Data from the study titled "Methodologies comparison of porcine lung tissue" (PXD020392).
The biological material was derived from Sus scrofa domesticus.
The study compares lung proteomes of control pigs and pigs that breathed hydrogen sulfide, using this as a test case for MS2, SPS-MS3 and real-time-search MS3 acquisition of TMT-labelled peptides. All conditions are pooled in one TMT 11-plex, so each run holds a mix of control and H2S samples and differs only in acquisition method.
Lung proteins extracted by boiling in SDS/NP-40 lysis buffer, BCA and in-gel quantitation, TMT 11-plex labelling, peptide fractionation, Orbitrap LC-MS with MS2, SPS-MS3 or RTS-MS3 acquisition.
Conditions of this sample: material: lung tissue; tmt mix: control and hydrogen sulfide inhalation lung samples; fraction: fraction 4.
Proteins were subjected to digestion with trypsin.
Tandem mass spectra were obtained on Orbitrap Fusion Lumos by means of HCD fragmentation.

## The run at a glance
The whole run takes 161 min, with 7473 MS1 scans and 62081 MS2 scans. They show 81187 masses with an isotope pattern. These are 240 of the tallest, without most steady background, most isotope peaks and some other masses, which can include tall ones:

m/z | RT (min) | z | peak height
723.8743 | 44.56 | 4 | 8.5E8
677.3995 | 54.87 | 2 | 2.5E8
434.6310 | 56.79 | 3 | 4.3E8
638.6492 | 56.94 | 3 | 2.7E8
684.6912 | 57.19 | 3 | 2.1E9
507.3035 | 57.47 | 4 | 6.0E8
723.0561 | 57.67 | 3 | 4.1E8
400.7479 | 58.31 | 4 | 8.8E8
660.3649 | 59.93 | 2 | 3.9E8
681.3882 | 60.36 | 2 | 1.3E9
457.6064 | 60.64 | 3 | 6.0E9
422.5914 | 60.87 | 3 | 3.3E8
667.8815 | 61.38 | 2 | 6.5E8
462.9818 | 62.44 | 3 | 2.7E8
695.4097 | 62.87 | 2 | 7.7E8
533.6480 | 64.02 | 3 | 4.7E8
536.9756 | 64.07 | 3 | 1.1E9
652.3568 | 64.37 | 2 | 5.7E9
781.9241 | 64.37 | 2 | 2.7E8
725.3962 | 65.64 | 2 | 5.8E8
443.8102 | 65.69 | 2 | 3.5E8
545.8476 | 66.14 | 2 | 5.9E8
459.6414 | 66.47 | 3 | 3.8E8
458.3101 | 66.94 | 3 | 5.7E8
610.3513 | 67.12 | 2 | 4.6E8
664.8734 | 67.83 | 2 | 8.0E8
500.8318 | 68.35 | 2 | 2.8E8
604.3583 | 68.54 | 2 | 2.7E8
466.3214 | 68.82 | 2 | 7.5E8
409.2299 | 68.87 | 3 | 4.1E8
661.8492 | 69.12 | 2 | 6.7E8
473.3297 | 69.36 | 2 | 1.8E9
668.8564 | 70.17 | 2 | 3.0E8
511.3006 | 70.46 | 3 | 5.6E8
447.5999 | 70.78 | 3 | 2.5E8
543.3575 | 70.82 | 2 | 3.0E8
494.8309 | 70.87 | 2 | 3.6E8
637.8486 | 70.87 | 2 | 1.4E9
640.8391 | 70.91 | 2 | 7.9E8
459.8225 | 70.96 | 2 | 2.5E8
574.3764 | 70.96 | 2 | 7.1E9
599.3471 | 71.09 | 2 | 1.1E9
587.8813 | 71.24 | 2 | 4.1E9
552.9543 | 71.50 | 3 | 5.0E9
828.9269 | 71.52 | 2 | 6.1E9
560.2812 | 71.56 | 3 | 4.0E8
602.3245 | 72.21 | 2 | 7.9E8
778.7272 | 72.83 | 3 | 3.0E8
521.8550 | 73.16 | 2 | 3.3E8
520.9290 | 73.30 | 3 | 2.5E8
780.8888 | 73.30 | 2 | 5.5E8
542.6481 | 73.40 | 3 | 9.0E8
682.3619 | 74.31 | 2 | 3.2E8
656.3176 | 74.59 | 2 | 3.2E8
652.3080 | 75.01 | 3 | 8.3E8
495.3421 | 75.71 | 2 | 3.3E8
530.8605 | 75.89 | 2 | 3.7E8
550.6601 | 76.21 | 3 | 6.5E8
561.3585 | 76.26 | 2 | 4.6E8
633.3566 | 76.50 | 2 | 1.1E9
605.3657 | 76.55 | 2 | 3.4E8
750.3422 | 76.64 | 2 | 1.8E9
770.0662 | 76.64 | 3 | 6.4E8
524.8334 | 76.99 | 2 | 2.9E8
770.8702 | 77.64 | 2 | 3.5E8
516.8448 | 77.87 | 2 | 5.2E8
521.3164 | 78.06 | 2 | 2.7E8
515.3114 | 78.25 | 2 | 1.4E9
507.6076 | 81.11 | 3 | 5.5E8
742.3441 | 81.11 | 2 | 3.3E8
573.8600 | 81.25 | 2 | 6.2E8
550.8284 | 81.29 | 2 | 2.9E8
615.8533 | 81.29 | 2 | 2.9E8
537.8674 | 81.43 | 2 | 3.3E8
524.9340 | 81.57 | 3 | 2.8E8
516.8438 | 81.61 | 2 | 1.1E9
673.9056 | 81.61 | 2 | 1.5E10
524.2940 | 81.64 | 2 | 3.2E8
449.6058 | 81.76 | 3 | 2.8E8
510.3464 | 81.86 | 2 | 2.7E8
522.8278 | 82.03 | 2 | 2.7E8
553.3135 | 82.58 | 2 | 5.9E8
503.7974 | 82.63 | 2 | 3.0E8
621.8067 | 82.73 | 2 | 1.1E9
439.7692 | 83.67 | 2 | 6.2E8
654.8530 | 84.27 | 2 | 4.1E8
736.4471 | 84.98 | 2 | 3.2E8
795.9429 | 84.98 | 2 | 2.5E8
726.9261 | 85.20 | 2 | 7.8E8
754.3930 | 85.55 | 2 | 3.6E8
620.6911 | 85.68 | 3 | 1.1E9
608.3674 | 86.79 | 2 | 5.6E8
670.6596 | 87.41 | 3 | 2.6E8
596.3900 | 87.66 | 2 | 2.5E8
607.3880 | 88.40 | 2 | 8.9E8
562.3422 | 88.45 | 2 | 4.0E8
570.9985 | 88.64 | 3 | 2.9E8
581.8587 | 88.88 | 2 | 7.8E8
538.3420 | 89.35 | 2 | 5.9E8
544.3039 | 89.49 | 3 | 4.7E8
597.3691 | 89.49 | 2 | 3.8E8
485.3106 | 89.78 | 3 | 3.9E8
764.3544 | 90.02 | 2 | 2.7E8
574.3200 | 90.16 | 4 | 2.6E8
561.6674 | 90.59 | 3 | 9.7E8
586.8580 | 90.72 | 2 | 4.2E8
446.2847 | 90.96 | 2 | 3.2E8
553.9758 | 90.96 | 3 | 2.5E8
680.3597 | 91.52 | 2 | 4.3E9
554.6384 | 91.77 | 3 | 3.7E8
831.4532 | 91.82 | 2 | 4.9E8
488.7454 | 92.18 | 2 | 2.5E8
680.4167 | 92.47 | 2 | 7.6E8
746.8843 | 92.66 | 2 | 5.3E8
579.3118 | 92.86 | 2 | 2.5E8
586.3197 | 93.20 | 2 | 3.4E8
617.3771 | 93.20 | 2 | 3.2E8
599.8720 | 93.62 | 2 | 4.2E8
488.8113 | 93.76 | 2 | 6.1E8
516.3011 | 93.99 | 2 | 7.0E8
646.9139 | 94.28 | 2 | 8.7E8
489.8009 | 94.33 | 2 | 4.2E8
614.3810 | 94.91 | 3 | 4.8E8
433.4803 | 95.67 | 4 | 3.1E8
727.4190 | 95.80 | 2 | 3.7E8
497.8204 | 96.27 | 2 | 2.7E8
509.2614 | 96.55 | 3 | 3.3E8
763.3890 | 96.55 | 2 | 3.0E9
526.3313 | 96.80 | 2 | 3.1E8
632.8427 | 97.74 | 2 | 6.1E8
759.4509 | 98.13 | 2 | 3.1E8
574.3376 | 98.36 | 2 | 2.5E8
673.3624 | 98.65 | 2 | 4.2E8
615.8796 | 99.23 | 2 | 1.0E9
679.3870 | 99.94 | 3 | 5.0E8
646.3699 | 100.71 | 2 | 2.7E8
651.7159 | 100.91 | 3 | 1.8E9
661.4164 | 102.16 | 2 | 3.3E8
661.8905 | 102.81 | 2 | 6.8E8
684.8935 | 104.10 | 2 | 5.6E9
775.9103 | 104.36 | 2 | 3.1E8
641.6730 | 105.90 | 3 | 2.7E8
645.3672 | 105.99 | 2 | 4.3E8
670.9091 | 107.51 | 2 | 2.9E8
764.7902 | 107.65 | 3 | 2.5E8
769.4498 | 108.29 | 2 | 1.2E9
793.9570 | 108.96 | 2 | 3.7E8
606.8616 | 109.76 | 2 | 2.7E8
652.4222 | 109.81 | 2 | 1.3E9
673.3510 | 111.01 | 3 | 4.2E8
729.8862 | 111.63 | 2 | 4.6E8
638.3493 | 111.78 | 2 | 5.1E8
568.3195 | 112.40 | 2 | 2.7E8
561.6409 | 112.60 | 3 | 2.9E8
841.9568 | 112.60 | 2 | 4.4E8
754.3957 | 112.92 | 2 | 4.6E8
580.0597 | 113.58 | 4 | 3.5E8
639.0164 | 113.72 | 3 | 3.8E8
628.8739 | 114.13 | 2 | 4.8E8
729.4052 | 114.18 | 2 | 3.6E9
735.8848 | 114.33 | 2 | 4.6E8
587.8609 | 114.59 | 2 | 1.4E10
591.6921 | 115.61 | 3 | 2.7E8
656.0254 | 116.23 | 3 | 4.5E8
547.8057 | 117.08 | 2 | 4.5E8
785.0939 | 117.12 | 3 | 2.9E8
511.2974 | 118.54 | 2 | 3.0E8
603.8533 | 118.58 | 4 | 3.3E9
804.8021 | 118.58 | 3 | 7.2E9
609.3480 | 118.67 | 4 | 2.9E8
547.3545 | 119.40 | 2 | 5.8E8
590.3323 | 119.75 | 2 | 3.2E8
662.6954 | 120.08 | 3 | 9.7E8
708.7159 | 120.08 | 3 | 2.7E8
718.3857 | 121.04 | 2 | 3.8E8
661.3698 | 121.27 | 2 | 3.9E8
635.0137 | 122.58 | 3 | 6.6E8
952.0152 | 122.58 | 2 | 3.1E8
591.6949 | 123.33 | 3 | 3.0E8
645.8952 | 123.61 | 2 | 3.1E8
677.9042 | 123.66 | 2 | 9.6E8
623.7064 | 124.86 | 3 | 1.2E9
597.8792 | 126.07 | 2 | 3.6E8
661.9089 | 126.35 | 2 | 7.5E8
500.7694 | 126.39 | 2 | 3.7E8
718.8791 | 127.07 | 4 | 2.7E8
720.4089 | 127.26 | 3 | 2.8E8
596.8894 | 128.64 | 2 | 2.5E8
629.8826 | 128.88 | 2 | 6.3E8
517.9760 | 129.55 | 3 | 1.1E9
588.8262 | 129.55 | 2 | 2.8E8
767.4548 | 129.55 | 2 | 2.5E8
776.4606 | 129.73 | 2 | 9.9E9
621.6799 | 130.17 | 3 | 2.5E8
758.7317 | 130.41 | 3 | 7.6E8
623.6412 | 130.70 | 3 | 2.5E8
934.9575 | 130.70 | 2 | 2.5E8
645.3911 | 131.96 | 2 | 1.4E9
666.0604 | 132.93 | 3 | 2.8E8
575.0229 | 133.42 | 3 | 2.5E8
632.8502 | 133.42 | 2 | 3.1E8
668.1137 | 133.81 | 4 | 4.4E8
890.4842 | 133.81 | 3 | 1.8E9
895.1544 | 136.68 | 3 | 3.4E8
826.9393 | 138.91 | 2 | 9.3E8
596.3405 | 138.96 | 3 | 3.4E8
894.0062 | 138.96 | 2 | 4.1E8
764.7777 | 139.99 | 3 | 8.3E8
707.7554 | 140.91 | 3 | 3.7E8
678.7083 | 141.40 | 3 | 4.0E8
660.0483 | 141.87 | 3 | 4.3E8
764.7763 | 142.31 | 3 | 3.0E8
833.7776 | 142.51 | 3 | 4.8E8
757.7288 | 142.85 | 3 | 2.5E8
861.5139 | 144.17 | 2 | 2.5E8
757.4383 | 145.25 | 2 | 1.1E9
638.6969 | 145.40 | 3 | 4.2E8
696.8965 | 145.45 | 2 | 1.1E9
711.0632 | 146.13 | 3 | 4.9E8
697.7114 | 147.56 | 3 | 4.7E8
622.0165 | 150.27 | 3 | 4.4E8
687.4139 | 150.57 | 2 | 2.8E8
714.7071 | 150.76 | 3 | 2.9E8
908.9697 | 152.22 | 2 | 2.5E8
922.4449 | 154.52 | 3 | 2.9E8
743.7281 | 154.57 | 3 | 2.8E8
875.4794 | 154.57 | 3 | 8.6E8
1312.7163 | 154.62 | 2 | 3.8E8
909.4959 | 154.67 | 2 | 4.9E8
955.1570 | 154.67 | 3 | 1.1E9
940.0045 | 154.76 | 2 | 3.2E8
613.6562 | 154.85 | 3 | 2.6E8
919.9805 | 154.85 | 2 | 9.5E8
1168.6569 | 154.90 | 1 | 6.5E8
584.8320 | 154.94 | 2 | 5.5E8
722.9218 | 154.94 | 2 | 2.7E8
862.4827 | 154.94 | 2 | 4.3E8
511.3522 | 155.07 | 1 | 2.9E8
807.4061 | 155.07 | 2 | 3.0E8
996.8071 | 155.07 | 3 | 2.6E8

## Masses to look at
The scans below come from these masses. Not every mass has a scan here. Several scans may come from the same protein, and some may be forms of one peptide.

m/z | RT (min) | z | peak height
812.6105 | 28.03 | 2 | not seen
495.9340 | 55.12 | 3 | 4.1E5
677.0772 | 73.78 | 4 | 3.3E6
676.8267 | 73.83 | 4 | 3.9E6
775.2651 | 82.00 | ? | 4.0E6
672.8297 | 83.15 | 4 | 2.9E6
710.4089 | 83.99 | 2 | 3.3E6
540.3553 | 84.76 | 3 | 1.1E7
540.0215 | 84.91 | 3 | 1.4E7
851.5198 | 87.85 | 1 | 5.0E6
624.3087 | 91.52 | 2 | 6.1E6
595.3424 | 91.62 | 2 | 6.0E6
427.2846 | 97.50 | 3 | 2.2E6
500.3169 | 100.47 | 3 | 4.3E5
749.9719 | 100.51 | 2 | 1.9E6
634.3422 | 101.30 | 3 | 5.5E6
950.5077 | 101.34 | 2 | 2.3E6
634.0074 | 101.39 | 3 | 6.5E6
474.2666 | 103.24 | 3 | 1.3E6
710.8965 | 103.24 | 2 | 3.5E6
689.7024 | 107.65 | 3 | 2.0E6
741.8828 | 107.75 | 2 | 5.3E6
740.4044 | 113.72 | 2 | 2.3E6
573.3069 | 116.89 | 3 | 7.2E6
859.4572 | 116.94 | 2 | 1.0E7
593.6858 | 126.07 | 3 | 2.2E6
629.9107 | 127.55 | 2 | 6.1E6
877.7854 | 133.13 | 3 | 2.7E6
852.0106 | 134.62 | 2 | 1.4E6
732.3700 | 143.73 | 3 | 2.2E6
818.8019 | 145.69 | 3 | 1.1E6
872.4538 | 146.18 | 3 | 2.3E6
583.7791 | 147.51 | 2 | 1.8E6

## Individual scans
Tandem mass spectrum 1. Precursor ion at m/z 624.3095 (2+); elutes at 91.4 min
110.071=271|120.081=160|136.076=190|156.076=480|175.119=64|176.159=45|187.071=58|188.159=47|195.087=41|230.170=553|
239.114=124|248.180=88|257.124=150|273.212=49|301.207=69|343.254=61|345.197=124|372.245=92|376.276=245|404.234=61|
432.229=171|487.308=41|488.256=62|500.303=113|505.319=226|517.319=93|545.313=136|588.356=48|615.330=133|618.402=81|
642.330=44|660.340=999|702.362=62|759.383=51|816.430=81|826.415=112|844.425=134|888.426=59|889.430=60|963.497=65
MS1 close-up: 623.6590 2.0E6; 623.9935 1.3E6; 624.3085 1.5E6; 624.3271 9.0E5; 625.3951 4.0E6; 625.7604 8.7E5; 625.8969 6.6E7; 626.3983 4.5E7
Best candidate: [+229.1629]-DSLDPSFTH, very high
Labelled peaks:
| m/z | ion |
|---|---|
| 156.076 | y1 |
| 257.124 | y2 |
| 345.197 | b1 |
| 432.229 | b2 |
| 545.313 | b3 |
| 660.340 | b4 |
| 844.425 | b6 |
| 239.114 | y2-H2O |
| 642.330 | b4-H2O |
| 826.415 | b6-H2O |
| 404.234 | a2 |
| 517.319 | a3 |
| 816.430 | a6 |
| 110.071 | H immonium |
| 120.081 | F immonium |
| 230.170 | intact tag |

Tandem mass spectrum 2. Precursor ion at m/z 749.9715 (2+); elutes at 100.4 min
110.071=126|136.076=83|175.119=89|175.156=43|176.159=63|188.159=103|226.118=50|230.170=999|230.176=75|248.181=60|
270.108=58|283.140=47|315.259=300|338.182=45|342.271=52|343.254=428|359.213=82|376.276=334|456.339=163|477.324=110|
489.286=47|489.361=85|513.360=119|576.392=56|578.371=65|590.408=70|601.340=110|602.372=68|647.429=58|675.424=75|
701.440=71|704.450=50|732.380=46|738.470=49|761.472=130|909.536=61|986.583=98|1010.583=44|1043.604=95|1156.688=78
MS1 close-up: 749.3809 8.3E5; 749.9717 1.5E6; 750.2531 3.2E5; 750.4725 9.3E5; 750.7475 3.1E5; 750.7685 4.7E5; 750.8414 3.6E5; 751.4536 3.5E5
Best candidate: [+229.1629]-ILGPQGNTIK[+229.1629], very high
Labelled peaks:
| m/z | ion |
|---|---|
| 376.276 | y1 |
| 489.361 | y2 |
| 590.408 | y3 |
| 704.450 | y4 |
| 761.472 | y5 |
| 986.583 | y7 |
| 1043.604 | y8 |
| 1156.688 | y9 |
| 343.254 | b1 |
| 456.339 | b2 |
| 513.360 | b3 |
| 738.470 | b5 |
| 909.536 | b7 |
| 1010.583 | b8 |
| 315.259 | a1 |
| 226.118 | internal PQ |
| 283.140 | internal GPQ |
| 230.170 | intact tag |

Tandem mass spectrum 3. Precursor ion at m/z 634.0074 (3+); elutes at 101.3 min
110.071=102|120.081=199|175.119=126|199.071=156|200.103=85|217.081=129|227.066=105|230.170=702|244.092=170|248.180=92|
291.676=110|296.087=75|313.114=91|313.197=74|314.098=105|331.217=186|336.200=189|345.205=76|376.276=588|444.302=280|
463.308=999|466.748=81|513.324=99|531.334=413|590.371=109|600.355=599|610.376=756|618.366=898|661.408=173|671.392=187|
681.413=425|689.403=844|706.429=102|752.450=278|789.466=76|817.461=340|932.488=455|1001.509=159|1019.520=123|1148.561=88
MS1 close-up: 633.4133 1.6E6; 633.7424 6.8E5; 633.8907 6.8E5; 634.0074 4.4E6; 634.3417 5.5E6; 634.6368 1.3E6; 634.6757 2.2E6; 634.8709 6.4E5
Best candidate: [+229.1629]-TLSSAQDSEAAFSK[+229.1629], very high
Labelled peaks:
| m/z | ion |
|---|---|
| 376.276 | y1 |
| 463.308 | y2 |
| 610.376 | y3 |
| 681.413 | y4 |
| 752.450 | y5 |
| 331.217 | b1 |
| 444.302 | b2 |
| 531.334 | b3 |
| 618.366 | b4 |
| 689.403 | b5 |
| 817.461 | b6 |
| 932.488 | b7 |
| 1019.520 | b8 |
| 1148.561 | b9 |
| 513.324 | b3-H2O |
| 600.355 | b4-H2O |
| 671.392 | b5-H2O |
| 1001.509 | b8-H2O |
| 590.371 | a4 |
| 661.408 | a5 |
| 789.466 | a6 |
| 199.071 | internal SE-H2O |
| 200.103 | internal AQ |
| 217.081 | internal SE |
| 244.092 | internal QD |
| 120.081 | F immonium |
| 230.170 | intact tag |

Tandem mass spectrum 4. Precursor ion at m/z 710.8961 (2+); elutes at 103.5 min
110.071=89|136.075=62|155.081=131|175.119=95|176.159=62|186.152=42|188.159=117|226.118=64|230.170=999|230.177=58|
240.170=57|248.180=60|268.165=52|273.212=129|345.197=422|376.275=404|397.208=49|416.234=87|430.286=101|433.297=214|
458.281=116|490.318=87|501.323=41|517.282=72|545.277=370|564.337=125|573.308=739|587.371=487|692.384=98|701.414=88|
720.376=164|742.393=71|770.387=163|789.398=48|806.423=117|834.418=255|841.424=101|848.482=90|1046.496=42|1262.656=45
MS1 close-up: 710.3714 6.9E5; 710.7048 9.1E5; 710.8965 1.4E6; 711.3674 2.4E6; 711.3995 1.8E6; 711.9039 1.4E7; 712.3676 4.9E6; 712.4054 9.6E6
Best candidate: [+229.1629]-DLDFNPNK[+229.1629], very high
Labelled peaks:
| m/z | ion |
|---|---|
| 376.275 | y1 |
| 490.318 | y2 |
| 587.371 | y3 |
| 701.414 | y4 |
| 848.482 | y5 |
| 345.197 | b1 |
| 458.281 | b2 |
| 573.308 | b3 |
| 720.376 | b4 |
| 834.418 | b5 |
| 416.234 | y5-NH3(2+) |
| 430.286 | a2 |
| 692.384 | a4 |
| 806.423 | a5 |
| 230.170 | intact tag |

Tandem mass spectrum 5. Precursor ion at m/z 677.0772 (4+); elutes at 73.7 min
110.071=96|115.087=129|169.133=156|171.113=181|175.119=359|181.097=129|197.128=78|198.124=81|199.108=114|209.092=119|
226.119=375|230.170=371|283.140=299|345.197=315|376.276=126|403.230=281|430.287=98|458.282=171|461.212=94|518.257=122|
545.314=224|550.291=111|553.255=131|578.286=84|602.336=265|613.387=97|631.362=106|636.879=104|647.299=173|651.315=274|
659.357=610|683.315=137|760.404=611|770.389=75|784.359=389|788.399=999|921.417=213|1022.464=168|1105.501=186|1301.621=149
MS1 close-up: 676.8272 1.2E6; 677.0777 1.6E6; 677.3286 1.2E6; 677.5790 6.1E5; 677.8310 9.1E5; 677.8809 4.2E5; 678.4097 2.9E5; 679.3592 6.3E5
Best candidate: [+229.1629]-DLSGGEPQGAPTPVM[+15.9949]THHEDLDR with an M+1 precursor, low; or [+229.1629]-DLSGGEPQGAPTP[+15.9949]VMTHHEDLDR with an M+1 precursor, very low
The peaks do not settle the modification site.
Labelled peaks (best match):
| m/z | ion |
|---|---|
| 175.119 | y1 |
| 403.230 | y3 |
| 518.257 | y4 |
| 647.299 | y5 |
| 784.359 | y6 |
| 921.417 | y7 |
| 461.212 | y7(2+) |
| 1022.464 | y8 |
| 683.315 | y11(2+) |
| 345.197 | b1 |
| 458.282 | b2 |
| 545.314 | b3 |
| 602.336 | b4 |
| 659.357 | b5 |
| 788.399 | b6 |
| 1105.501 | y9-CH4SO |
| 1301.621 | y11-CH4SO |
| 651.315 | y11-CH4SO(2+) |
| 770.389 | b6-H2O |
| 430.287 | a2 |
| 631.362 | a5 |
| 760.404 | a6 |
| 169.133 | internal PV-CO |
| 171.113 | internal PT-CO |
| 181.097 | internal PT-H2O |
| 197.128 | internal PV |
| 198.124 | internal PQ-CO |
| 199.108 | internal PT |
| 226.119 | internal PQ |
| 283.140 | internal PQG |
| 110.071 | H immonium |
| 230.170 | intact tag |

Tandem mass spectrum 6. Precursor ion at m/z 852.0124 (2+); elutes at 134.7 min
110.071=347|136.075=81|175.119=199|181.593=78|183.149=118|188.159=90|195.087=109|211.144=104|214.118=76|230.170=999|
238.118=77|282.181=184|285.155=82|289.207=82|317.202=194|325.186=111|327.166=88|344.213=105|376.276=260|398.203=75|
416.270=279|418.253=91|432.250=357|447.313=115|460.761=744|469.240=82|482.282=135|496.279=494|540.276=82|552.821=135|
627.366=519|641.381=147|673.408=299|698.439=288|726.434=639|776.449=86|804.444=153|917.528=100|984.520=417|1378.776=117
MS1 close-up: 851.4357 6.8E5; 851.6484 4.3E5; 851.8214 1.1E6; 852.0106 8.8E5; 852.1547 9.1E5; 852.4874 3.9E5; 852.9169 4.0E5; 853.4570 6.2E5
Best candidate: [+229.1629]-SPVQYLLPEAK[+229.1629], high
Labelled peaks:
| m/z | ion |
|---|---|
| 376.276 | y1 |
| 447.313 | y2 |
| 673.408 | y4 |
| 317.202 | b1 |
| 641.381 | b4 |
| 804.444 | b5 |
| 917.528 | b6 |
| 289.207 | a1 |
| 776.449 | a5 |
| 136.075 | Y immonium |
| 230.170 | intact tag |

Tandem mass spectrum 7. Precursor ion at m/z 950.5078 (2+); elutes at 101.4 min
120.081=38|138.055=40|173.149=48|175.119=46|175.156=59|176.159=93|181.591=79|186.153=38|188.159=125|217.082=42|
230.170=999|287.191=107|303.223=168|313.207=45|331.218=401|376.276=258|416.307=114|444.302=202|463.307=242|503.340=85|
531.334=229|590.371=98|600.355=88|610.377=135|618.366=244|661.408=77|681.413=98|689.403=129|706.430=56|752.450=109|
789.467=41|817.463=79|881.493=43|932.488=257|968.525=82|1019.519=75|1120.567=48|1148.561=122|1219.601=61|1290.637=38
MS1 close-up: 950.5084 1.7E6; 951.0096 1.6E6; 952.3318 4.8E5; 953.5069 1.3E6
Same neutral mass as scan 3, at another charge and at about the same time. The peaks in common include that scan's b7, b8, b9, y1, y2, y3, y4 and y5.
Best candidate: [+229.1629]-TLSSAQDSEAAFSK[+229.1629], very high
Labelled peaks:
| m/z | ion |
|---|---|
| 376.276 | y1 |
| 463.307 | y2 |
| 610.377 | y3 |
| 681.413 | y4 |
| 752.450 | y5 |
| 881.493 | y6 |
| 968.525 | y7 |
| 331.218 | b1 |
| 444.302 | b2 |
| 531.334 | b3 |
| 618.366 | b4 |
| 689.403 | b5 |
| 817.463 | b6 |
| 932.488 | b7 |
| 1019.519 | b8 |
| 1148.561 | b9 |
| 1219.601 | b10 |
| 1290.637 | b11 |
| 600.355 | b4-H2O |
| 303.223 | a1 |
| 416.307 | a2 |
| 503.340 | a3 |
| 590.371 | a4 |
| 661.408 | a5 |
| 789.467 | a6 |
| 1120.567 | a9 |
| 217.082 | internal SE |
| 120.081 | F immonium |
| 230.170 | intact tag |

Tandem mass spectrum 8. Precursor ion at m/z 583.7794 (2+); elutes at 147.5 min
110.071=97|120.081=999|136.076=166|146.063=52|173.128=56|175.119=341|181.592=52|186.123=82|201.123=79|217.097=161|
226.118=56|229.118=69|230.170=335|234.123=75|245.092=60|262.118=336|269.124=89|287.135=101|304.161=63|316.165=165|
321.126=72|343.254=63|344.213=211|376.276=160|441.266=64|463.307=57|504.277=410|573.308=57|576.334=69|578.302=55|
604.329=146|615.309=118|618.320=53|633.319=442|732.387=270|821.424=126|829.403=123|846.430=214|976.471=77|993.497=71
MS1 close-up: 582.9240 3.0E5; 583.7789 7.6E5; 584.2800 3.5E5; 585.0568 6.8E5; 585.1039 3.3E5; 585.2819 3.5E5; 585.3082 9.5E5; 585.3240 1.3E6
Best candidate: [+42.0106]-MFNVESLER, very high
Labelled peaks:
| m/z | ion |
|---|---|
| 175.119 | y1 |
| 304.161 | y2 |
| 504.277 | y4 |
| 633.319 | y5 |
| 732.387 | y6 |
| 846.430 | y7 |
| 993.497 | y8 |
| 321.126 | b2 |
| 287.135 | y2-NH3 |
| 615.309 | y5-H2O |
| 829.403 | y7-NH3 |
| 976.471 | y8-NH3 |
| 146.063 | a1 |
| 173.128 | internal SL-CO |
| 201.123 | internal SL |
| 229.118 | internal VE |
| 234.123 | internal FN-CO |
| 262.118 | internal FN |
| 120.081 | F immonium |

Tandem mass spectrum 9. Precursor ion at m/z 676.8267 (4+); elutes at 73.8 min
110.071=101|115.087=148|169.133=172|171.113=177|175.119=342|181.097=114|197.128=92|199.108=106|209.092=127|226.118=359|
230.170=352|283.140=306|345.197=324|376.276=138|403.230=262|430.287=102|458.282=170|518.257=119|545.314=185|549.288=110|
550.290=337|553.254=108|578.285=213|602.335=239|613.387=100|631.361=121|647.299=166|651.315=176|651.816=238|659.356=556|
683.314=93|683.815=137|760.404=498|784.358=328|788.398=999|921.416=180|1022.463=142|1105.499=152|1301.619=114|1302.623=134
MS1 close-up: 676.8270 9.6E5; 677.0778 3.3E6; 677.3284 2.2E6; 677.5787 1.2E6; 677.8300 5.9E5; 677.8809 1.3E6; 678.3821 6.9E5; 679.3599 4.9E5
Best candidate: [+229.1629]-DLSGGEPQGAPTPVM[+15.9949]THHEDLDR, very high
Labelled peaks:
| m/z | ion |
|---|---|
| 175.119 | y1 |
| 403.230 | y3 |
| 518.257 | y4 |
| 647.299 | y5 |
| 784.358 | y6 |
| 921.416 | y7 |
| 1022.463 | y8 |
| 683.314 | y11(2+) |
| 345.197 | b1 |
| 458.282 | b2 |
| 545.314 | b3 |
| 602.335 | b4 |
| 659.356 | b5 |
| 788.398 | b6 |
| 1105.499 | y9-CH4SO |
| 1301.619 | y11-CH4SO |
| 651.315 | y11-CH4SO(2+) |
| 430.287 | a2 |
| 631.361 | a5 |
| 760.404 | a6 |
| 169.133 | internal PV-CO |
| 171.113 | internal PT-CO |
| 181.097 | internal PT-H2O |
| 197.128 | internal PV |
| 199.108 | internal PT |
| 226.118 | internal PQ |
| 283.140 | internal PQG |
| 110.071 | H immonium |
| 230.170 | intact tag |
| 651.816 | y11-CH4SO(2+) isotope |
| 683.815 | y11(2+) isotope |
| 1302.623 | y11-CH4SO isotope |

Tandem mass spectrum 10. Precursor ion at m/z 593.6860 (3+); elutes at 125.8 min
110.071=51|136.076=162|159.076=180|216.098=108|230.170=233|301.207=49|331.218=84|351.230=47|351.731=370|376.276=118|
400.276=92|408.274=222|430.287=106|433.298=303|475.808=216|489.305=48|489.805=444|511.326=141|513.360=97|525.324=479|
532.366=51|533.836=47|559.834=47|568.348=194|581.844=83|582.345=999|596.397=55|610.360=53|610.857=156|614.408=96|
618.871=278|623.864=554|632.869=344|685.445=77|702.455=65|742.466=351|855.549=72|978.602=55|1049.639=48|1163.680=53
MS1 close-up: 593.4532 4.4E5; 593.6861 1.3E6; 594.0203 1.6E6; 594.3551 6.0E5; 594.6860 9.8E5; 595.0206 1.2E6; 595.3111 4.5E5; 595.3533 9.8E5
Best candidate: [+229.1629]-AVLTAGLYDNVGK[+229.1629], very high
Labelled peaks:
| m/z | ion |
|---|---|
| 376.276 | y1 |
| 433.298 | y2 |
| 532.366 | y3 |
| 301.207 | b1 |
| 400.276 | b2 |
| 513.360 | b3 |
| 614.408 | b4 |
| 685.445 | b5 |
| 742.466 | b6 |
| 855.549 | b7 |
| 596.397 | b4-H2O |
| 136.076 | Y immonium |
| 230.170 | intact tag |

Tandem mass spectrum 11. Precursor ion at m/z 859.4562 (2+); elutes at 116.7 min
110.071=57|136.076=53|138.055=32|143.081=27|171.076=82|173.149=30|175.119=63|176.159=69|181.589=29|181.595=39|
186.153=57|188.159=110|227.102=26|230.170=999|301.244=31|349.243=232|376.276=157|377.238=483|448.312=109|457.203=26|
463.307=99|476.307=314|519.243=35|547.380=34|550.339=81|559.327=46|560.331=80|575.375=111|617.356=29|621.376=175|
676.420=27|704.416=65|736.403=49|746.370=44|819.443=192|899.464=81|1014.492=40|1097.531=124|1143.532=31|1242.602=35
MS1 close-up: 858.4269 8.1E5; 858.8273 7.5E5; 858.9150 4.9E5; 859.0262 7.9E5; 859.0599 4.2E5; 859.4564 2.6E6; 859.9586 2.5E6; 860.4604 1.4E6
Best candidate: [+229.1629]-FVVEDYDASSK[+229.1629], very high
Labelled peaks:
| m/z | ion |
|---|---|
| 376.276 | y1 |
| 463.307 | y2 |
| 550.339 | y3 |
| 621.376 | y4 |
| 736.403 | y5 |
| 899.464 | y6 |
| 1014.492 | y7 |
| 1143.532 | y8 |
| 1242.602 | y9 |
| 377.238 | b1 |
| 476.307 | b2 |
| 575.375 | b3 |
| 704.416 | b4 |
| 819.443 | b5 |
| 1097.531 | b7 |
| 349.243 | a1 |
| 448.312 | a2 |
| 547.380 | a3 |
| 676.420 | a4 |
| 136.076 | Y immonium |
| 230.170 | intact tag |

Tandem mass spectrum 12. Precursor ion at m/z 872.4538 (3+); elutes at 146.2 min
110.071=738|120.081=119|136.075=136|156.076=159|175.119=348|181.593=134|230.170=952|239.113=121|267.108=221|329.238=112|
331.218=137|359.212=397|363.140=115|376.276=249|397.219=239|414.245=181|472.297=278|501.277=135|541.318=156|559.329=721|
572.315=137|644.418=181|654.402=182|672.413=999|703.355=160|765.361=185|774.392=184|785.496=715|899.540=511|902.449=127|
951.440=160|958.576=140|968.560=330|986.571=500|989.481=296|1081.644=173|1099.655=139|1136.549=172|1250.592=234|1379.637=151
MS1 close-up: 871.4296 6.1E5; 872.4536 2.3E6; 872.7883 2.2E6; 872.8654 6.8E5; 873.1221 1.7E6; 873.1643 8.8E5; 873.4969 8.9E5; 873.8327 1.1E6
Best candidate: [+229.1629]-EISLLNSIHENFSQAMASPAAR, very high
Labelled peaks:
| m/z | ion |
|---|---|
| 175.119 | y1 |
| 414.245 | y4 |
| 501.277 | y5 |
| 572.315 | y6 |
| 703.355 | y7 |
| 774.392 | y8 |
| 902.449 | y9 |
| 989.481 | y10 |
| 1136.549 | y11 |
| 1250.592 | y12 |
| 1379.637 | y13 |
| 359.212 | b1 |
| 472.297 | b2 |
| 559.329 | b3 |
| 672.413 | b4 |
| 785.496 | b5 |
| 899.540 | b6 |
| 986.571 | b7 |
| 1099.655 | b8 |
| 397.219 | y4-NH3 |
| 541.318 | b3-H2O |
| 654.402 | b4-H2O |
| 968.560 | b7-H2O |
| 1081.644 | b8-H2O |
| 331.218 | a1 |
| 644.418 | a4 |
| 958.576 | a7 |
| 239.113 | internal HE-CO |
| 267.108 | internal HE |
| 110.071 | H immonium |
| 120.081 | F immonium |
| 230.170 | intact tag |

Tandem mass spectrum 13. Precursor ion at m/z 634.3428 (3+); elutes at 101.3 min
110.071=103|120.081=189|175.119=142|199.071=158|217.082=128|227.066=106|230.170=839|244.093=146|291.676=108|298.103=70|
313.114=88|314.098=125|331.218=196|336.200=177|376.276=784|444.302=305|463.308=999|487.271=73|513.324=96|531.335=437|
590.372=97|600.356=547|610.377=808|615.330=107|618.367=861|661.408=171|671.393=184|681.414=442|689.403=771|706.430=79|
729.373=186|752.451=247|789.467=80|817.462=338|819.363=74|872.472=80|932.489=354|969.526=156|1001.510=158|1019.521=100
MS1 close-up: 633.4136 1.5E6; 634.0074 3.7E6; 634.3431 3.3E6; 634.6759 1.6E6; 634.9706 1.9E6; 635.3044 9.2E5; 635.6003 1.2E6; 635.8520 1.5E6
Best candidate: [+229.1629]-TLSSAQDSEAAFSK[+229.1629] with an M+1 precursor, very high
Labelled peaks:
| m/z | ion |
|---|---|
| 376.276 | y1 |
| 463.308 | y2 |
| 610.377 | y3 |
| 681.414 | y4 |
| 752.451 | y5 |
| 331.218 | b1 |
| 444.302 | b2 |
| 531.335 | b3 |
| 618.367 | b4 |
| 689.403 | b5 |
| 817.462 | b6 |
| 932.489 | b7 |
| 1019.521 | b8 |
| 513.324 | b3-H2O |
| 600.356 | b4-H2O |
| 671.393 | b5-H2O |
| 1001.510 | b8-H2O |
| 590.372 | a4 |
| 661.408 | a5 |
| 789.467 | a6 |
| 199.071 | internal SE-H2O |
| 217.082 | internal SE |
| 244.093 | internal QD |
| 120.081 | F immonium |
| 230.170 | intact tag |

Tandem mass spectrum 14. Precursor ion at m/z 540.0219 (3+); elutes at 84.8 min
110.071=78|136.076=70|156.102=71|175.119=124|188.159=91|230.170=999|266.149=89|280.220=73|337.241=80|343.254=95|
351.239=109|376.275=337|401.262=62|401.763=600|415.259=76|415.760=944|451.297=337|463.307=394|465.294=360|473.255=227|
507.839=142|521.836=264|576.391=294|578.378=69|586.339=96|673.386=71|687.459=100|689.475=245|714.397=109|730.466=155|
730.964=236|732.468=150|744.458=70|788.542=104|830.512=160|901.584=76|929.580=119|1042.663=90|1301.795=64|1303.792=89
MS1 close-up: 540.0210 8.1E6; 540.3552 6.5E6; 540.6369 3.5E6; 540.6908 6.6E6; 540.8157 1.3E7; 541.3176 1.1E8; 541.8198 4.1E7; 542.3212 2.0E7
Best candidate: [+229.1629]-K[+229.1629]NEVLLSK[+229.1629], very high
Labelled peaks:
| m/z | ion |
|---|---|
| 376.275 | y1 |
| 463.307 | y2 |
| 576.391 | y3 |
| 689.475 | y4 |
| 788.542 | y5 |
| 351.239 | b2(2+) |
| 830.512 | b3 |
| 415.760 | b3(2+) |
| 929.580 | b4 |
| 465.294 | b4(2+) |
| 1042.663 | b5 |
| 521.836 | b5(2+) |
| 578.378 | b6(2+) |
| 901.584 | a4 |
| 230.170 | intact tag |

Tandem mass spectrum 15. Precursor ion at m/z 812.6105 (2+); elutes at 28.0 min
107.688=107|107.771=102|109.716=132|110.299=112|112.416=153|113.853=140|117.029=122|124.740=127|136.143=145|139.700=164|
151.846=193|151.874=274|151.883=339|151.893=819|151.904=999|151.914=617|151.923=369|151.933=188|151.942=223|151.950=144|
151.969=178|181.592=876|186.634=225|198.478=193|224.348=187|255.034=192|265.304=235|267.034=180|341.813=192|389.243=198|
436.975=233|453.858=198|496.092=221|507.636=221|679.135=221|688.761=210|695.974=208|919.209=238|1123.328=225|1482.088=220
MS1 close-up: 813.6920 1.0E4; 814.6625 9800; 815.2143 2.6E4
Best candidate: unknown

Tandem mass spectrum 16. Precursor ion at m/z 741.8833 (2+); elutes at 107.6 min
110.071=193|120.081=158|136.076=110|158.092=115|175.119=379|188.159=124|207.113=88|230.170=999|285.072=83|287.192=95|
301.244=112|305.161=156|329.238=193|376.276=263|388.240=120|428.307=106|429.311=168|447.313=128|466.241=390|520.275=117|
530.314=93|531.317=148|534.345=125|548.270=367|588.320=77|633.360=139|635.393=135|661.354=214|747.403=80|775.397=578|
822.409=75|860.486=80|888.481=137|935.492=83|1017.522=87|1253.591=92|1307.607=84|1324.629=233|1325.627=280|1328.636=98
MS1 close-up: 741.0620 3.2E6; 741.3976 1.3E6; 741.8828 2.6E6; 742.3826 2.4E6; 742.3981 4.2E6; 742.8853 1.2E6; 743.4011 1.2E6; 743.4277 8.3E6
Best candidate: no confident match

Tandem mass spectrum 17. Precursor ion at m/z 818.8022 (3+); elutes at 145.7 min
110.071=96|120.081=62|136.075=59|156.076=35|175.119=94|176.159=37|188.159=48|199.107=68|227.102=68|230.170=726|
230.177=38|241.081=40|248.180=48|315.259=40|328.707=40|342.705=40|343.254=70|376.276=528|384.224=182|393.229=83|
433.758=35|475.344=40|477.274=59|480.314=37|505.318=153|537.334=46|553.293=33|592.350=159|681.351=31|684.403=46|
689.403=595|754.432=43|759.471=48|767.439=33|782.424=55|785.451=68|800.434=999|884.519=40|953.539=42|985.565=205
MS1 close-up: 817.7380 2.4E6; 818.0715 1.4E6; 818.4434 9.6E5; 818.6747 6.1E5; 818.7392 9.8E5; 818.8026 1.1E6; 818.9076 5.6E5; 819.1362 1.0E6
Best candidate: [+229.1629]-LHGFTVSQVTAVPELSLTAVR, high
Labelled peaks:
| m/z | ion |
|---|---|
| 175.119 | y1 |
| 759.471 | y7 |
| 985.565 | y9 |
| 343.254 | b1 |
| 480.314 | b2 |
| 537.334 | b3 |
| 684.403 | b4 |
| 342.705 | b4(2+) |
| 785.451 | b5 |
| 393.229 | b5(2+) |
| 884.519 | b6 |
| 767.439 | b5-H2O |
| 384.224 | b5-H2O(2+) |
| 433.758 | b6-H2O(2+) |
| 953.539 | b7-H2O |
| 477.274 | b7-H2O(2+) |
| 315.259 | a1 |
| 110.071 | H immonium |
| 120.081 | F immonium |
| 230.170 | intact tag |

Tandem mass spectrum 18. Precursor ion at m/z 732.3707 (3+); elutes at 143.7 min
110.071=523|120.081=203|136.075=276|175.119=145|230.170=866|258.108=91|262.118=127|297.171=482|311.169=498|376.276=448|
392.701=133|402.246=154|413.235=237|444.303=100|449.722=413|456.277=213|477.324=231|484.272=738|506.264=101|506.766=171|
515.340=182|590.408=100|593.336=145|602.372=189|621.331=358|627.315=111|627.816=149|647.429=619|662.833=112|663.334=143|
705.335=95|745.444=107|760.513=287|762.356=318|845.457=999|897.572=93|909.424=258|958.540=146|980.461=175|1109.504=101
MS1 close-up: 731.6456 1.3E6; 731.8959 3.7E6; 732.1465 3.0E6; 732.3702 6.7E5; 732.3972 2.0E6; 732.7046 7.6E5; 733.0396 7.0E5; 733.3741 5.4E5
Best candidate: [+229.1629]-TLASAGDLQEAFGGMDQVR, very high
Labelled peaks:
| m/z | ion |
|---|---|
| 175.119 | y1 |
| 402.246 | y3 |
| 705.335 | y6 |
| 762.356 | y7 |
| 909.424 | y8 |
| 980.461 | y9 |
| 1109.504 | y10 |
| 444.303 | b2 |
| 515.340 | b3 |
| 602.372 | b4 |
| 845.457 | b7 |
| 958.540 | b8 |
| 262.118 | internal FGG |
| 120.081 | F immonium |
| 230.170 | intact tag |

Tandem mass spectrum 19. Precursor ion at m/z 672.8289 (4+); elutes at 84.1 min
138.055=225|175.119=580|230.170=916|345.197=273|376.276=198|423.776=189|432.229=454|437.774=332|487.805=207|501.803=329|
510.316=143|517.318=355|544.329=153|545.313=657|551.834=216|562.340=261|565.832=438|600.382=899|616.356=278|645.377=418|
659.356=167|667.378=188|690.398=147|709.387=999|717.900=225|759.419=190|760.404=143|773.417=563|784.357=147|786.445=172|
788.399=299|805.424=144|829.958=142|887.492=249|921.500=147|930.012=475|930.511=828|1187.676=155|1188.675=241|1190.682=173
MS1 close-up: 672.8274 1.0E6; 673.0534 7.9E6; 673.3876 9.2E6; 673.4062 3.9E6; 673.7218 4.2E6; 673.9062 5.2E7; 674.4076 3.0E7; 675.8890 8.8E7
Compared with scan 9, this peptide measures about 15.99 Da lighter. The peaks in common include that scan's b1, b3, b5, b6, y1 and y6.
Best candidate: [+229.1629]-DLSGGEPQGAPTPVMTHHEDLDR, high
Labelled peaks:
| m/z | ion |
|---|---|
| 175.119 | y1 |
| 784.357 | y6 |
| 345.197 | b1 |
| 545.313 | b3 |
| 659.356 | b5 |
| 788.399 | b6 |
| 517.318 | a3 |
| 760.404 | a6 |
| 230.170 | intact tag |

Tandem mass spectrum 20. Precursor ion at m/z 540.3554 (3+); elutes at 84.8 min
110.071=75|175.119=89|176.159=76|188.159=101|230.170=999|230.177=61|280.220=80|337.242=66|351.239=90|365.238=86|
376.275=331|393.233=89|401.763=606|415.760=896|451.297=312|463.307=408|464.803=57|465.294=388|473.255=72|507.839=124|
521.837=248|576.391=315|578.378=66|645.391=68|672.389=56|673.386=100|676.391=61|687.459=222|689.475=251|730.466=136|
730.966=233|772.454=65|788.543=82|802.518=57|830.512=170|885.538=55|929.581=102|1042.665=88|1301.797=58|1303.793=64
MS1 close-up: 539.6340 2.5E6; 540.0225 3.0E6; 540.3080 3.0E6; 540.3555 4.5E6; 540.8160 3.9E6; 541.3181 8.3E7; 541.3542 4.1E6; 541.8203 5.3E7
Best candidate: [+229.1629]-K[+229.1629]NEVLLSK[+229.1629] with an M+1 precursor, very high
Labelled peaks:
| m/z | ion |
|---|---|
| 376.275 | y1 |
| 463.307 | y2 |
| 576.391 | y3 |
| 689.475 | y4 |
| 788.543 | y5 |
| 351.239 | b2(2+) |
| 830.512 | b3 |
| 415.760 | b3(2+) |
| 929.581 | b4 |
| 465.294 | b4(2+) |
| 1042.665 | b5 |
| 521.837 | b5(2+) |
| 578.378 | b6(2+) |
| 802.518 | a3 |
| 230.170 | intact tag |

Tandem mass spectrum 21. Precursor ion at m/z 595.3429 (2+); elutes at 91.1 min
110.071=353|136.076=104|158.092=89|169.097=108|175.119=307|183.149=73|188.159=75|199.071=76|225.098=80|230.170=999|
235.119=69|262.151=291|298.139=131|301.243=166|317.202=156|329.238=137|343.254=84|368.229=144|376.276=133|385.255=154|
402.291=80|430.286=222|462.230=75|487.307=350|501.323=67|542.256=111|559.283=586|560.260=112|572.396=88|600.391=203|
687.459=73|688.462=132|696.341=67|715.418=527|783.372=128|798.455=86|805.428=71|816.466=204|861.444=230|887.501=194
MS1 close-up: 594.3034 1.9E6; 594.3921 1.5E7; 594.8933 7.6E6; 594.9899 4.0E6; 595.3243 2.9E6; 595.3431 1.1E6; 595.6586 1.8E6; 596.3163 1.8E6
Best candidate: [+229.1629]-VPSYEPLR, high
Labelled peaks:
| m/z | ion |
|---|---|
| 175.119 | y1 |
| 385.255 | y3 |
| 861.444 | y7 |
| 329.238 | b1 |
| 805.428 | b5 |
| 158.092 | y1-NH3 |
| 368.229 | y3-NH3 |
| 301.243 | a1 |
| 136.076 | Y immonium |
| 230.170 | intact tag |
Another precursor seems to contribute: [+229.1629]-SIGLDTALSHPAESR (3+), giving y2 262.151, b2 430.286, y4 462.230, b3 487.307, y5 559.283, b4 600.391, y6 696.341, b5 715.418, y7 783.372, b6 816.466, b7 887.501

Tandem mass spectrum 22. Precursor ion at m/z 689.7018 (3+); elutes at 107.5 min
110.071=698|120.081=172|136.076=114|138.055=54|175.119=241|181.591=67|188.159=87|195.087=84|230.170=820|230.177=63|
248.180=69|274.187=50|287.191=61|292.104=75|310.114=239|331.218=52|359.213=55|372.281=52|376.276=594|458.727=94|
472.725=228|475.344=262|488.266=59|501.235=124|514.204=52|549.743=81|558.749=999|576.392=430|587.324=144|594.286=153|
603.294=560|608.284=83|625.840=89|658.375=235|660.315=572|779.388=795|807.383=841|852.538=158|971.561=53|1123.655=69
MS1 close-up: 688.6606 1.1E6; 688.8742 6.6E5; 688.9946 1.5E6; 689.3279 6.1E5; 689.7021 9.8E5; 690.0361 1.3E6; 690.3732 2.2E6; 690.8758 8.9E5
Best candidate: [+229.1629]-GSGGDGFHGDVYLTVK[+229.1629], very high
Labelled peaks:
| m/z | ion |
|---|---|
| 376.276 | y1 |
| 475.344 | y2 |
| 576.392 | y3 |
| 852.538 | y5 |
| 1123.655 | y8 |
| 287.191 | b1 |
| 488.266 | b4 |
| 603.294 | b5 |
| 660.315 | b6 |
| 807.383 | b7 |
| 472.725 | b8(2+) |
| 501.235 | b9(2+) |
| 558.749 | b10(2+) |
| 608.284 | b11(2+) |
| 549.743 | b10-H2O(2+) |
| 779.388 | a7 |
| 195.087 | internal HG |
| 310.114 | internal HGD |
| 110.071 | H immonium |
| 120.081 | F immonium |
| 136.076 | Y immonium |
| 230.170 | intact tag |

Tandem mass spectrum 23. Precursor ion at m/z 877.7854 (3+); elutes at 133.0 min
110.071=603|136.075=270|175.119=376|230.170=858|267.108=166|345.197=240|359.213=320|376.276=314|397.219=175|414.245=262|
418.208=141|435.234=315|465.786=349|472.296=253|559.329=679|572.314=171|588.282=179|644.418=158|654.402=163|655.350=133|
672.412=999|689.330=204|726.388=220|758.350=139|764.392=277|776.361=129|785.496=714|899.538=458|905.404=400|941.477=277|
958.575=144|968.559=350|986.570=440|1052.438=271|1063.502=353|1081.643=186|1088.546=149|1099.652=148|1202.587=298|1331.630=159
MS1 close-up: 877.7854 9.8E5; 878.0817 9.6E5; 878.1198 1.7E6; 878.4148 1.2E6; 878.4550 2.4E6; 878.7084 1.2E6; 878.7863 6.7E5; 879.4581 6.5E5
Relative to scan 12, this peptide measures about 15.99 Da heavier. Recurring here: that scan's b4, b5, b6, b7, b8, y1, y4 and y6.
Best candidate: [+229.1629]-EISLLNSIHENFSQAM[+15.9949]ASPAAR, very high
Labelled peaks:
| m/z | ion |
|---|---|
| 175.119 | y1 |
| 414.245 | y4 |
| 572.314 | y6 |
| 359.213 | b1 |
| 472.296 | b2 |
| 559.329 | b3 |
| 672.412 | b4 |
| 785.496 | b5 |
| 899.538 | b6 |
| 986.570 | b7 |
| 1099.652 | b8 |
| 397.219 | y4-NH3 |
| 655.350 | y7-CH4SO |
| 726.388 | y8-CH4SO |
| 941.477 | y10-CH4SO |
| 1088.546 | y11-CH4SO |
| 1202.587 | y12-CH4SO |
| 1331.630 | y13-CH4SO |
| 654.402 | b4-H2O |
| 968.559 | b7-H2O |
| 1081.643 | b8-H2O |
| 644.418 | a4 |
| 958.575 | a7 |
| 267.108 | internal HE |
| 110.071 | H immonium |
| 230.170 | intact tag |

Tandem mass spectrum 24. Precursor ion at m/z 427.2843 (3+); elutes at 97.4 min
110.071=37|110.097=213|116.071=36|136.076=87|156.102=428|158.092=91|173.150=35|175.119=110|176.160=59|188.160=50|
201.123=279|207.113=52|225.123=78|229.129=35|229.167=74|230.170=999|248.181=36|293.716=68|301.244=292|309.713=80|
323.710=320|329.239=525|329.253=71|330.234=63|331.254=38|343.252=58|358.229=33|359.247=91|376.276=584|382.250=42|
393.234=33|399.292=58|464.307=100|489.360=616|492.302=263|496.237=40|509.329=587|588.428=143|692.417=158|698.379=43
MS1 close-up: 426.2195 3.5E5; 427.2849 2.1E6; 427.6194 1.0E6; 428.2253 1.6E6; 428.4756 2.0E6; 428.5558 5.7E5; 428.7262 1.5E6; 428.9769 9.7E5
Best candidate: [+229.1629]-YVLSVLK[+229.1629], moderate
Labelled peaks:
| m/z | ion |
|---|---|
| 376.276 | y1 |
| 489.360 | y2 |
| 588.428 | y3 |
| 393.234 | b1 |
| 492.302 | b2 |
| 692.417 | b4 |
| 359.247 | y1-NH3 |
| 464.307 | a2 |
| 136.076 | Y immonium |
| 230.170 | intact tag |

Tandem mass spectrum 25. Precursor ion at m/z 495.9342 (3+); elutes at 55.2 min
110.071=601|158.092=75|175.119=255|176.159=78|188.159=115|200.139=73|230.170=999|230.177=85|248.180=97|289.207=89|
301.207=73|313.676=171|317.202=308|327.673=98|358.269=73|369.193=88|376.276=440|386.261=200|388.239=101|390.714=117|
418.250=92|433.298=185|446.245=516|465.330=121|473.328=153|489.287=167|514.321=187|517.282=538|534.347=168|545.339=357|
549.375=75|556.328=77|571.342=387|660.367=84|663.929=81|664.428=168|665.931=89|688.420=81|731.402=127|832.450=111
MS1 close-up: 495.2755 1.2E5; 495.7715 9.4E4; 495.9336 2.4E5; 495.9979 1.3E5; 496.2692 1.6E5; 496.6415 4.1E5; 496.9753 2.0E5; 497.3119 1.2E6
Best candidate: [+229.1629]-SEAHTADGISIR, very high
Labelled peaks:
| m/z | ion |
|---|---|
| 175.119 | y1 |
| 545.339 | y5 |
| 660.367 | y6 |
| 731.402 | y7 |
| 832.450 | y8 |
| 317.202 | b1 |
| 446.245 | b2 |
| 517.282 | b3 |
| 327.673 | b4(2+) |
| 158.092 | y1-NH3 |
| 369.193 | b5-H2O(2+) |
| 289.207 | a1 |
| 418.250 | a2 |
| 489.287 | a3 |
| 110.071 | H immonium |
| 230.170 | intact tag |

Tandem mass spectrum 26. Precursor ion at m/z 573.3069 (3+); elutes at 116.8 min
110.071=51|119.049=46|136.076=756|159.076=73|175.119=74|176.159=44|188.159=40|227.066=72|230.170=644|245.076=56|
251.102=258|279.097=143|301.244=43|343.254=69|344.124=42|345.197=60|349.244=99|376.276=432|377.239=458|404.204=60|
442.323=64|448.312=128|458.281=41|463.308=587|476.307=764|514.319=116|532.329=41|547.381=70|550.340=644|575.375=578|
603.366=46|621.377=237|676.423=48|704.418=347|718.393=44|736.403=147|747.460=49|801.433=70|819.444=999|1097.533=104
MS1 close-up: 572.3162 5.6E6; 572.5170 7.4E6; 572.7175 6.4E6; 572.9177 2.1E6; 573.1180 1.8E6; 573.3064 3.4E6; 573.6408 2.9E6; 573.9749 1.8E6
The same neutral mass as scan 11, in a different charge state and at about the same time. The peaks in common include that scan's b4, b5, b7, y1, y2, y3, y4 and y5.
Best candidate: [+229.1629]-FVVEDYDASSK[+229.1629], very high
Labelled peaks:
| m/z | ion |
|---|---|
| 376.276 | y1 |
| 463.308 | y2 |
| 550.340 | y3 |
| 621.377 | y4 |
| 736.403 | y5 |
| 377.239 | b1 |
| 476.307 | b2 |
| 575.375 | b3 |
| 704.418 | b4 |
| 819.444 | b5 |
| 1097.533 | b7 |
| 532.329 | y3-H2O |
| 603.366 | y4-H2O |
| 718.393 | y5-H2O |
| 801.433 | b5-H2O |
| 349.244 | a1 |
| 448.312 | a2 |
| 547.381 | a3 |
| 676.423 | a4 |
| 159.076 | internal AS |
| 227.066 | internal ED-H2O |
| 245.076 | internal ED |
| 251.102 | internal DY-CO |
| 279.097 | internal DY |
| 136.076 | Y immonium |
| 230.170 | intact tag |

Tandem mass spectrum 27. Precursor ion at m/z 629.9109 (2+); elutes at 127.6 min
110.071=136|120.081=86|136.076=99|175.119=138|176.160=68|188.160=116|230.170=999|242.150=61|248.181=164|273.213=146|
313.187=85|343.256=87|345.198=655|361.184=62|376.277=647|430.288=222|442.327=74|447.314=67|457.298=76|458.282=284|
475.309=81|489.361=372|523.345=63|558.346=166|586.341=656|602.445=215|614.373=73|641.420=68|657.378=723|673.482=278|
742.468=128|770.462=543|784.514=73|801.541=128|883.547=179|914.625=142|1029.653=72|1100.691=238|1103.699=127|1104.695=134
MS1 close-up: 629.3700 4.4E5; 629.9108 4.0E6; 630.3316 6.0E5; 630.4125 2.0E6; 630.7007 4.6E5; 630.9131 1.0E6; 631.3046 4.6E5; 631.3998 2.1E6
Best candidate: [+229.1629]-DLQALLK[+229.1629], very high
Labelled peaks:
| m/z | ion |
|---|---|
| 376.277 | y1 |
| 489.361 | y2 |
| 602.445 | y3 |
| 673.482 | y4 |
| 801.541 | y5 |
| 914.625 | y6 |
| 345.198 | b1 |
| 458.282 | b2 |
| 586.341 | b3 |
| 657.378 | b4 |
| 770.462 | b5 |
| 883.547 | b6 |
| 784.514 | y5-NH3 |
| 430.288 | a2 |
| 558.346 | a3 |
| 742.468 | a5 |
| 242.150 | internal LQ |
| 313.187 | internal LQA |
| 230.170 | intact tag |

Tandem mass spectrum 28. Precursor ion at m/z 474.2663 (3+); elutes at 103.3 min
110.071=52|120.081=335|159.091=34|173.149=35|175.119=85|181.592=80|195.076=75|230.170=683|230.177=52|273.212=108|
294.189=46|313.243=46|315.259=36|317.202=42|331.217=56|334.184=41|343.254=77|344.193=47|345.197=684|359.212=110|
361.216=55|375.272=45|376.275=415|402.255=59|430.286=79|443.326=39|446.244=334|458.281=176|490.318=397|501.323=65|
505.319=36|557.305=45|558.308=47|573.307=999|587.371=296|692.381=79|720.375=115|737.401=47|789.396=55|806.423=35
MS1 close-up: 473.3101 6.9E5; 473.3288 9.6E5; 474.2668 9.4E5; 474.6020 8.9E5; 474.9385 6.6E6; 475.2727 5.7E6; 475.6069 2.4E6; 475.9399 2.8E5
The same neutral mass as scan 4, at another charge and at about the same time. The peaks in common include scan 4's b1, b2, b3, b4, y1, y2 and y3.
Best candidate: [+229.1629]-DLDFNPNK[+229.1629], very high
Labelled peaks:
| m/z | ion |
|---|---|
| 376.275 | y1 |
| 490.318 | y2 |
| 587.371 | y3 |
| 294.189 | y3(2+) |
| 345.197 | b1 |
| 458.281 | b2 |
| 573.307 | b3 |
| 720.375 | b4 |
| 317.202 | a1 |
| 430.286 | a2 |
| 692.381 | a4 |
| 120.081 | F immonium |
| 230.170 | intact tag |

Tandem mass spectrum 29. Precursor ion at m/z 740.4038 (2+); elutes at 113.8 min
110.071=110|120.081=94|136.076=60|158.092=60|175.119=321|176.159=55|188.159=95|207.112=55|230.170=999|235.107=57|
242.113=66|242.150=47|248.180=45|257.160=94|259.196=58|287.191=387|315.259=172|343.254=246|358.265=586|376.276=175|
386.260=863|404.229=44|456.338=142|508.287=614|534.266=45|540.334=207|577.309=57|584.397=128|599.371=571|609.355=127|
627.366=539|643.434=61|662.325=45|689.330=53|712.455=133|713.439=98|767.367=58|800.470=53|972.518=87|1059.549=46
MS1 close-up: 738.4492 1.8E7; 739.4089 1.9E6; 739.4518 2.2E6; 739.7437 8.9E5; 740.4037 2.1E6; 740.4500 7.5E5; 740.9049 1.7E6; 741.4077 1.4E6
Best candidate: [+229.1629]-LLQESGN[+0.9840]SFVR, very high
Labelled peaks:
| m/z | ion |
|---|---|
| 175.119 | y1 |
| 508.287 | y4 |
| 767.367 | y7 |
| 343.254 | b1 |
| 456.338 | b2 |
| 584.397 | b3 |
| 713.439 | b4 |
| 800.470 | b5 |
| 972.518 | b7 |
| 1059.549 | b8 |
| 158.092 | y1-NH3 |
| 257.160 | y2-NH3 |
| 404.229 | y3-NH3 |
| 662.325 | y6-H2O |
| 315.259 | a1 |
| 120.081 | F immonium |
| 230.170 | intact tag |

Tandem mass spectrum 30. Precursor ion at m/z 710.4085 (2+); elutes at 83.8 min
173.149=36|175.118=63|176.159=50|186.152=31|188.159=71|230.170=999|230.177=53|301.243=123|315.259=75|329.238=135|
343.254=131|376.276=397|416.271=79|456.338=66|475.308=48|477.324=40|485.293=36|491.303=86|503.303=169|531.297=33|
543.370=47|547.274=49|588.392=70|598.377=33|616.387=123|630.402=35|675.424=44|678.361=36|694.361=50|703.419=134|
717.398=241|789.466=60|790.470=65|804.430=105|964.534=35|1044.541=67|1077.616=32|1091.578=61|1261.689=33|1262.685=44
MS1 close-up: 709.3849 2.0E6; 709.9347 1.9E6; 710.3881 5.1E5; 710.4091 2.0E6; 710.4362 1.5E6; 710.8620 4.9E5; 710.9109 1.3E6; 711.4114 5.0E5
Best candidate: [+229.1629]-VSSLSPEDK[+229.1629], very high
Labelled peaks:
| m/z | ion |
|---|---|
| 376.276 | y1 |
| 491.303 | y2 |
| 717.398 | y4 |
| 804.430 | y5 |
| 1091.578 | y8 |
| 329.238 | b1 |
| 416.271 | b2 |
| 503.303 | b3 |
| 616.387 | b4 |
| 703.419 | b5 |
| 1044.541 | b8 |
| 485.293 | b3-H2O |
| 598.377 | b4-H2O |
| 301.243 | a1 |
| 475.308 | a3 |
| 588.392 | a4 |
| 675.424 | a5 |
| 230.170 | intact tag |

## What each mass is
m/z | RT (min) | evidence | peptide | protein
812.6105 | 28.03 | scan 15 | unlabelled | -
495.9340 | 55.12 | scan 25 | [+229.1629]-SEAHTADGISIR | LIG3
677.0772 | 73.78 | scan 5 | [+229.1629]-DLSGGEPQGAPTPVM[+15.9949]THHEDLDR with an M+1 precursor (site uncertain) | Coiled-coil domain-containing protein 93 (A0A4X1SP43)
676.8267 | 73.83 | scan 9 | [+229.1629]-DLSGGEPQGAPTPVM[+15.9949]THHEDLDR | Coiled-coil domain-containing protein 93 (A0A4X1SP43)
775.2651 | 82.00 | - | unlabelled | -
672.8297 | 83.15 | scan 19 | [+229.1629]-DLSGGEPQGAPTPVMTHHEDLDR | Coiled-coil domain-containing protein 93 (A0A4X1SP43)
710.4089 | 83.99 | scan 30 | [+229.1629]-VSSLSPEDK[+229.1629] | Presequence protease, mitochondrial (A0A4X1T3K6)
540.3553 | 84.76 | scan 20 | [+229.1629]-K[+229.1629]NEVLLSK[+229.1629] with an M+1 precursor | Coiled-coil domain-containing protein 93 (A0A4X1SP43)
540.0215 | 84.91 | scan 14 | [+229.1629]-K[+229.1629]NEVLLSK[+229.1629] | Coiled-coil domain-containing protein 93 (A0A4X1SP43)
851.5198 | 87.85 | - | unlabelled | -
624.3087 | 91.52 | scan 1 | [+229.1629]-DSLDPSFTH | KH domain-containing, RNA-binding, signal transduction-associated protein 1 (A0A8D1MG85)
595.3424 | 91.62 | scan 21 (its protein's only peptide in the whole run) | [+229.1629]-VPSYEPLR | NT5E (rests on one peptide)
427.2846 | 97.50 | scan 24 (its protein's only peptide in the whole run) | [+229.1629]-YVLSVLK[+229.1629] (uncertain) | TMEM241, if the peptide is right (rests on one peptide)
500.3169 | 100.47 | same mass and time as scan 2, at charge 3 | [+229.1629]-ILGPQGNTIK[+229.1629] | KH domain-containing, RNA-binding, signal transduction-associated protein 1 (A0A8D1MG85)
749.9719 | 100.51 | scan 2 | [+229.1629]-ILGPQGNTIK[+229.1629] | KH domain-containing, RNA-binding, signal transduction-associated protein 1 (A0A8D1MG85)
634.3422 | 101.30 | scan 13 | [+229.1629]-TLSSAQDSEAAFSK[+229.1629] with an M+1 precursor | Telomeric repeat-binding factor 2 (A0A4X1SGC4)
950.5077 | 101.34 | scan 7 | [+229.1629]-TLSSAQDSEAAFSK[+229.1629] | Telomeric repeat-binding factor 2 (A0A4X1SGC4)
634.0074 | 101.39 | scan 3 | [+229.1629]-TLSSAQDSEAAFSK[+229.1629] | Telomeric repeat-binding factor 2 (A0A4X1SGC4)
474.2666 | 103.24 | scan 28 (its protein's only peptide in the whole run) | [+229.1629]-DLDFNPNK[+229.1629] | EIPR1 (rests on one peptide)
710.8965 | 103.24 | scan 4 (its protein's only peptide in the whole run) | [+229.1629]-DLDFNPNK[+229.1629] | EIPR1 (rests on one peptide)
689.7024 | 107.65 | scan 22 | [+229.1629]-GSGGDGFHGDVYLTVK[+229.1629] | LIG3
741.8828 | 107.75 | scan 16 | unlabelled | -
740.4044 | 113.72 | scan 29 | [+229.1629]-LLQESGN[+0.9840]SFVR | PLCD1
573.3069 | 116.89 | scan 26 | [+229.1629]-FVVEDYDASSK[+229.1629] | PLCD1
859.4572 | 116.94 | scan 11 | [+229.1629]-FVVEDYDASSK[+229.1629] | PLCD1
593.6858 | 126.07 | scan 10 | [+229.1629]-AVLTAGLYDNVGK[+229.1629] | DHX29
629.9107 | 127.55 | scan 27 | [+229.1629]-DLQALLK[+229.1629] | PLCD1
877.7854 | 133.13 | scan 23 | [+229.1629]-EISLLNSIHENFSQAM[+15.9949]ASPAAR | Coiled-coil domain-containing protein 93 (A0A4X1SP43)
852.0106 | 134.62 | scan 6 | [+229.1629]-SPVQYLLPEAK[+229.1629] | CTDSP1
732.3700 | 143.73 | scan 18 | [+229.1629]-TLASAGDLQEAFGGMDQVR | Presequence protease, mitochondrial (A0A4X1T3K6)
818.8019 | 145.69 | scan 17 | [+229.1629]-LHGFTVSQVTAVPELSLTAVR | Presequence protease, mitochondrial (A0A4X1T3K6)
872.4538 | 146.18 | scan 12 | [+229.1629]-EISLLNSIHENFSQAMASPAAR | Coiled-coil domain-containing protein 93 (A0A4X1SP43)
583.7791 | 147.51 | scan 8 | [+42.0106]-MFNVESLER | HOOK3

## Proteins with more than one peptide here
- Scans 1 and 2: 2 peptides of KH domain-containing, RNA-binding, signal transduction-associated protein 1 (A0A8D1MG85). These scans cover residues 112-120 and 176-185 of its 443 residues.
- Scans 5, 9, 12, 14, 19, 20 and 23: 3 peptides of Coiled-coil domain-containing protein 93 (A0A4X1SP43). These scans cover residues 437-459, 539-560 and 622-629 of its 635 residues.
- Scans 11, 26, 27 and 29: 3 peptides of Phosphoinositide phospholipase C (PLCD1, A0A8D0VYB7). These scans cover residues 141-147, 654-664 and 825-835 of its 1006 residues.
- Scans 17, 18 and 30: 3 peptides of Presequence protease, mitochondrial (A0A4X1T3K6). These scans cover residues 45-65, 525-533 and 752-770 of its 1054 residues.
- Scans 22 and 25: 2 peptides of DNA ligase (LIG3, A0A8D0XBZ7). These scans cover residues 293-308 and 864-875 of its 1067 residues.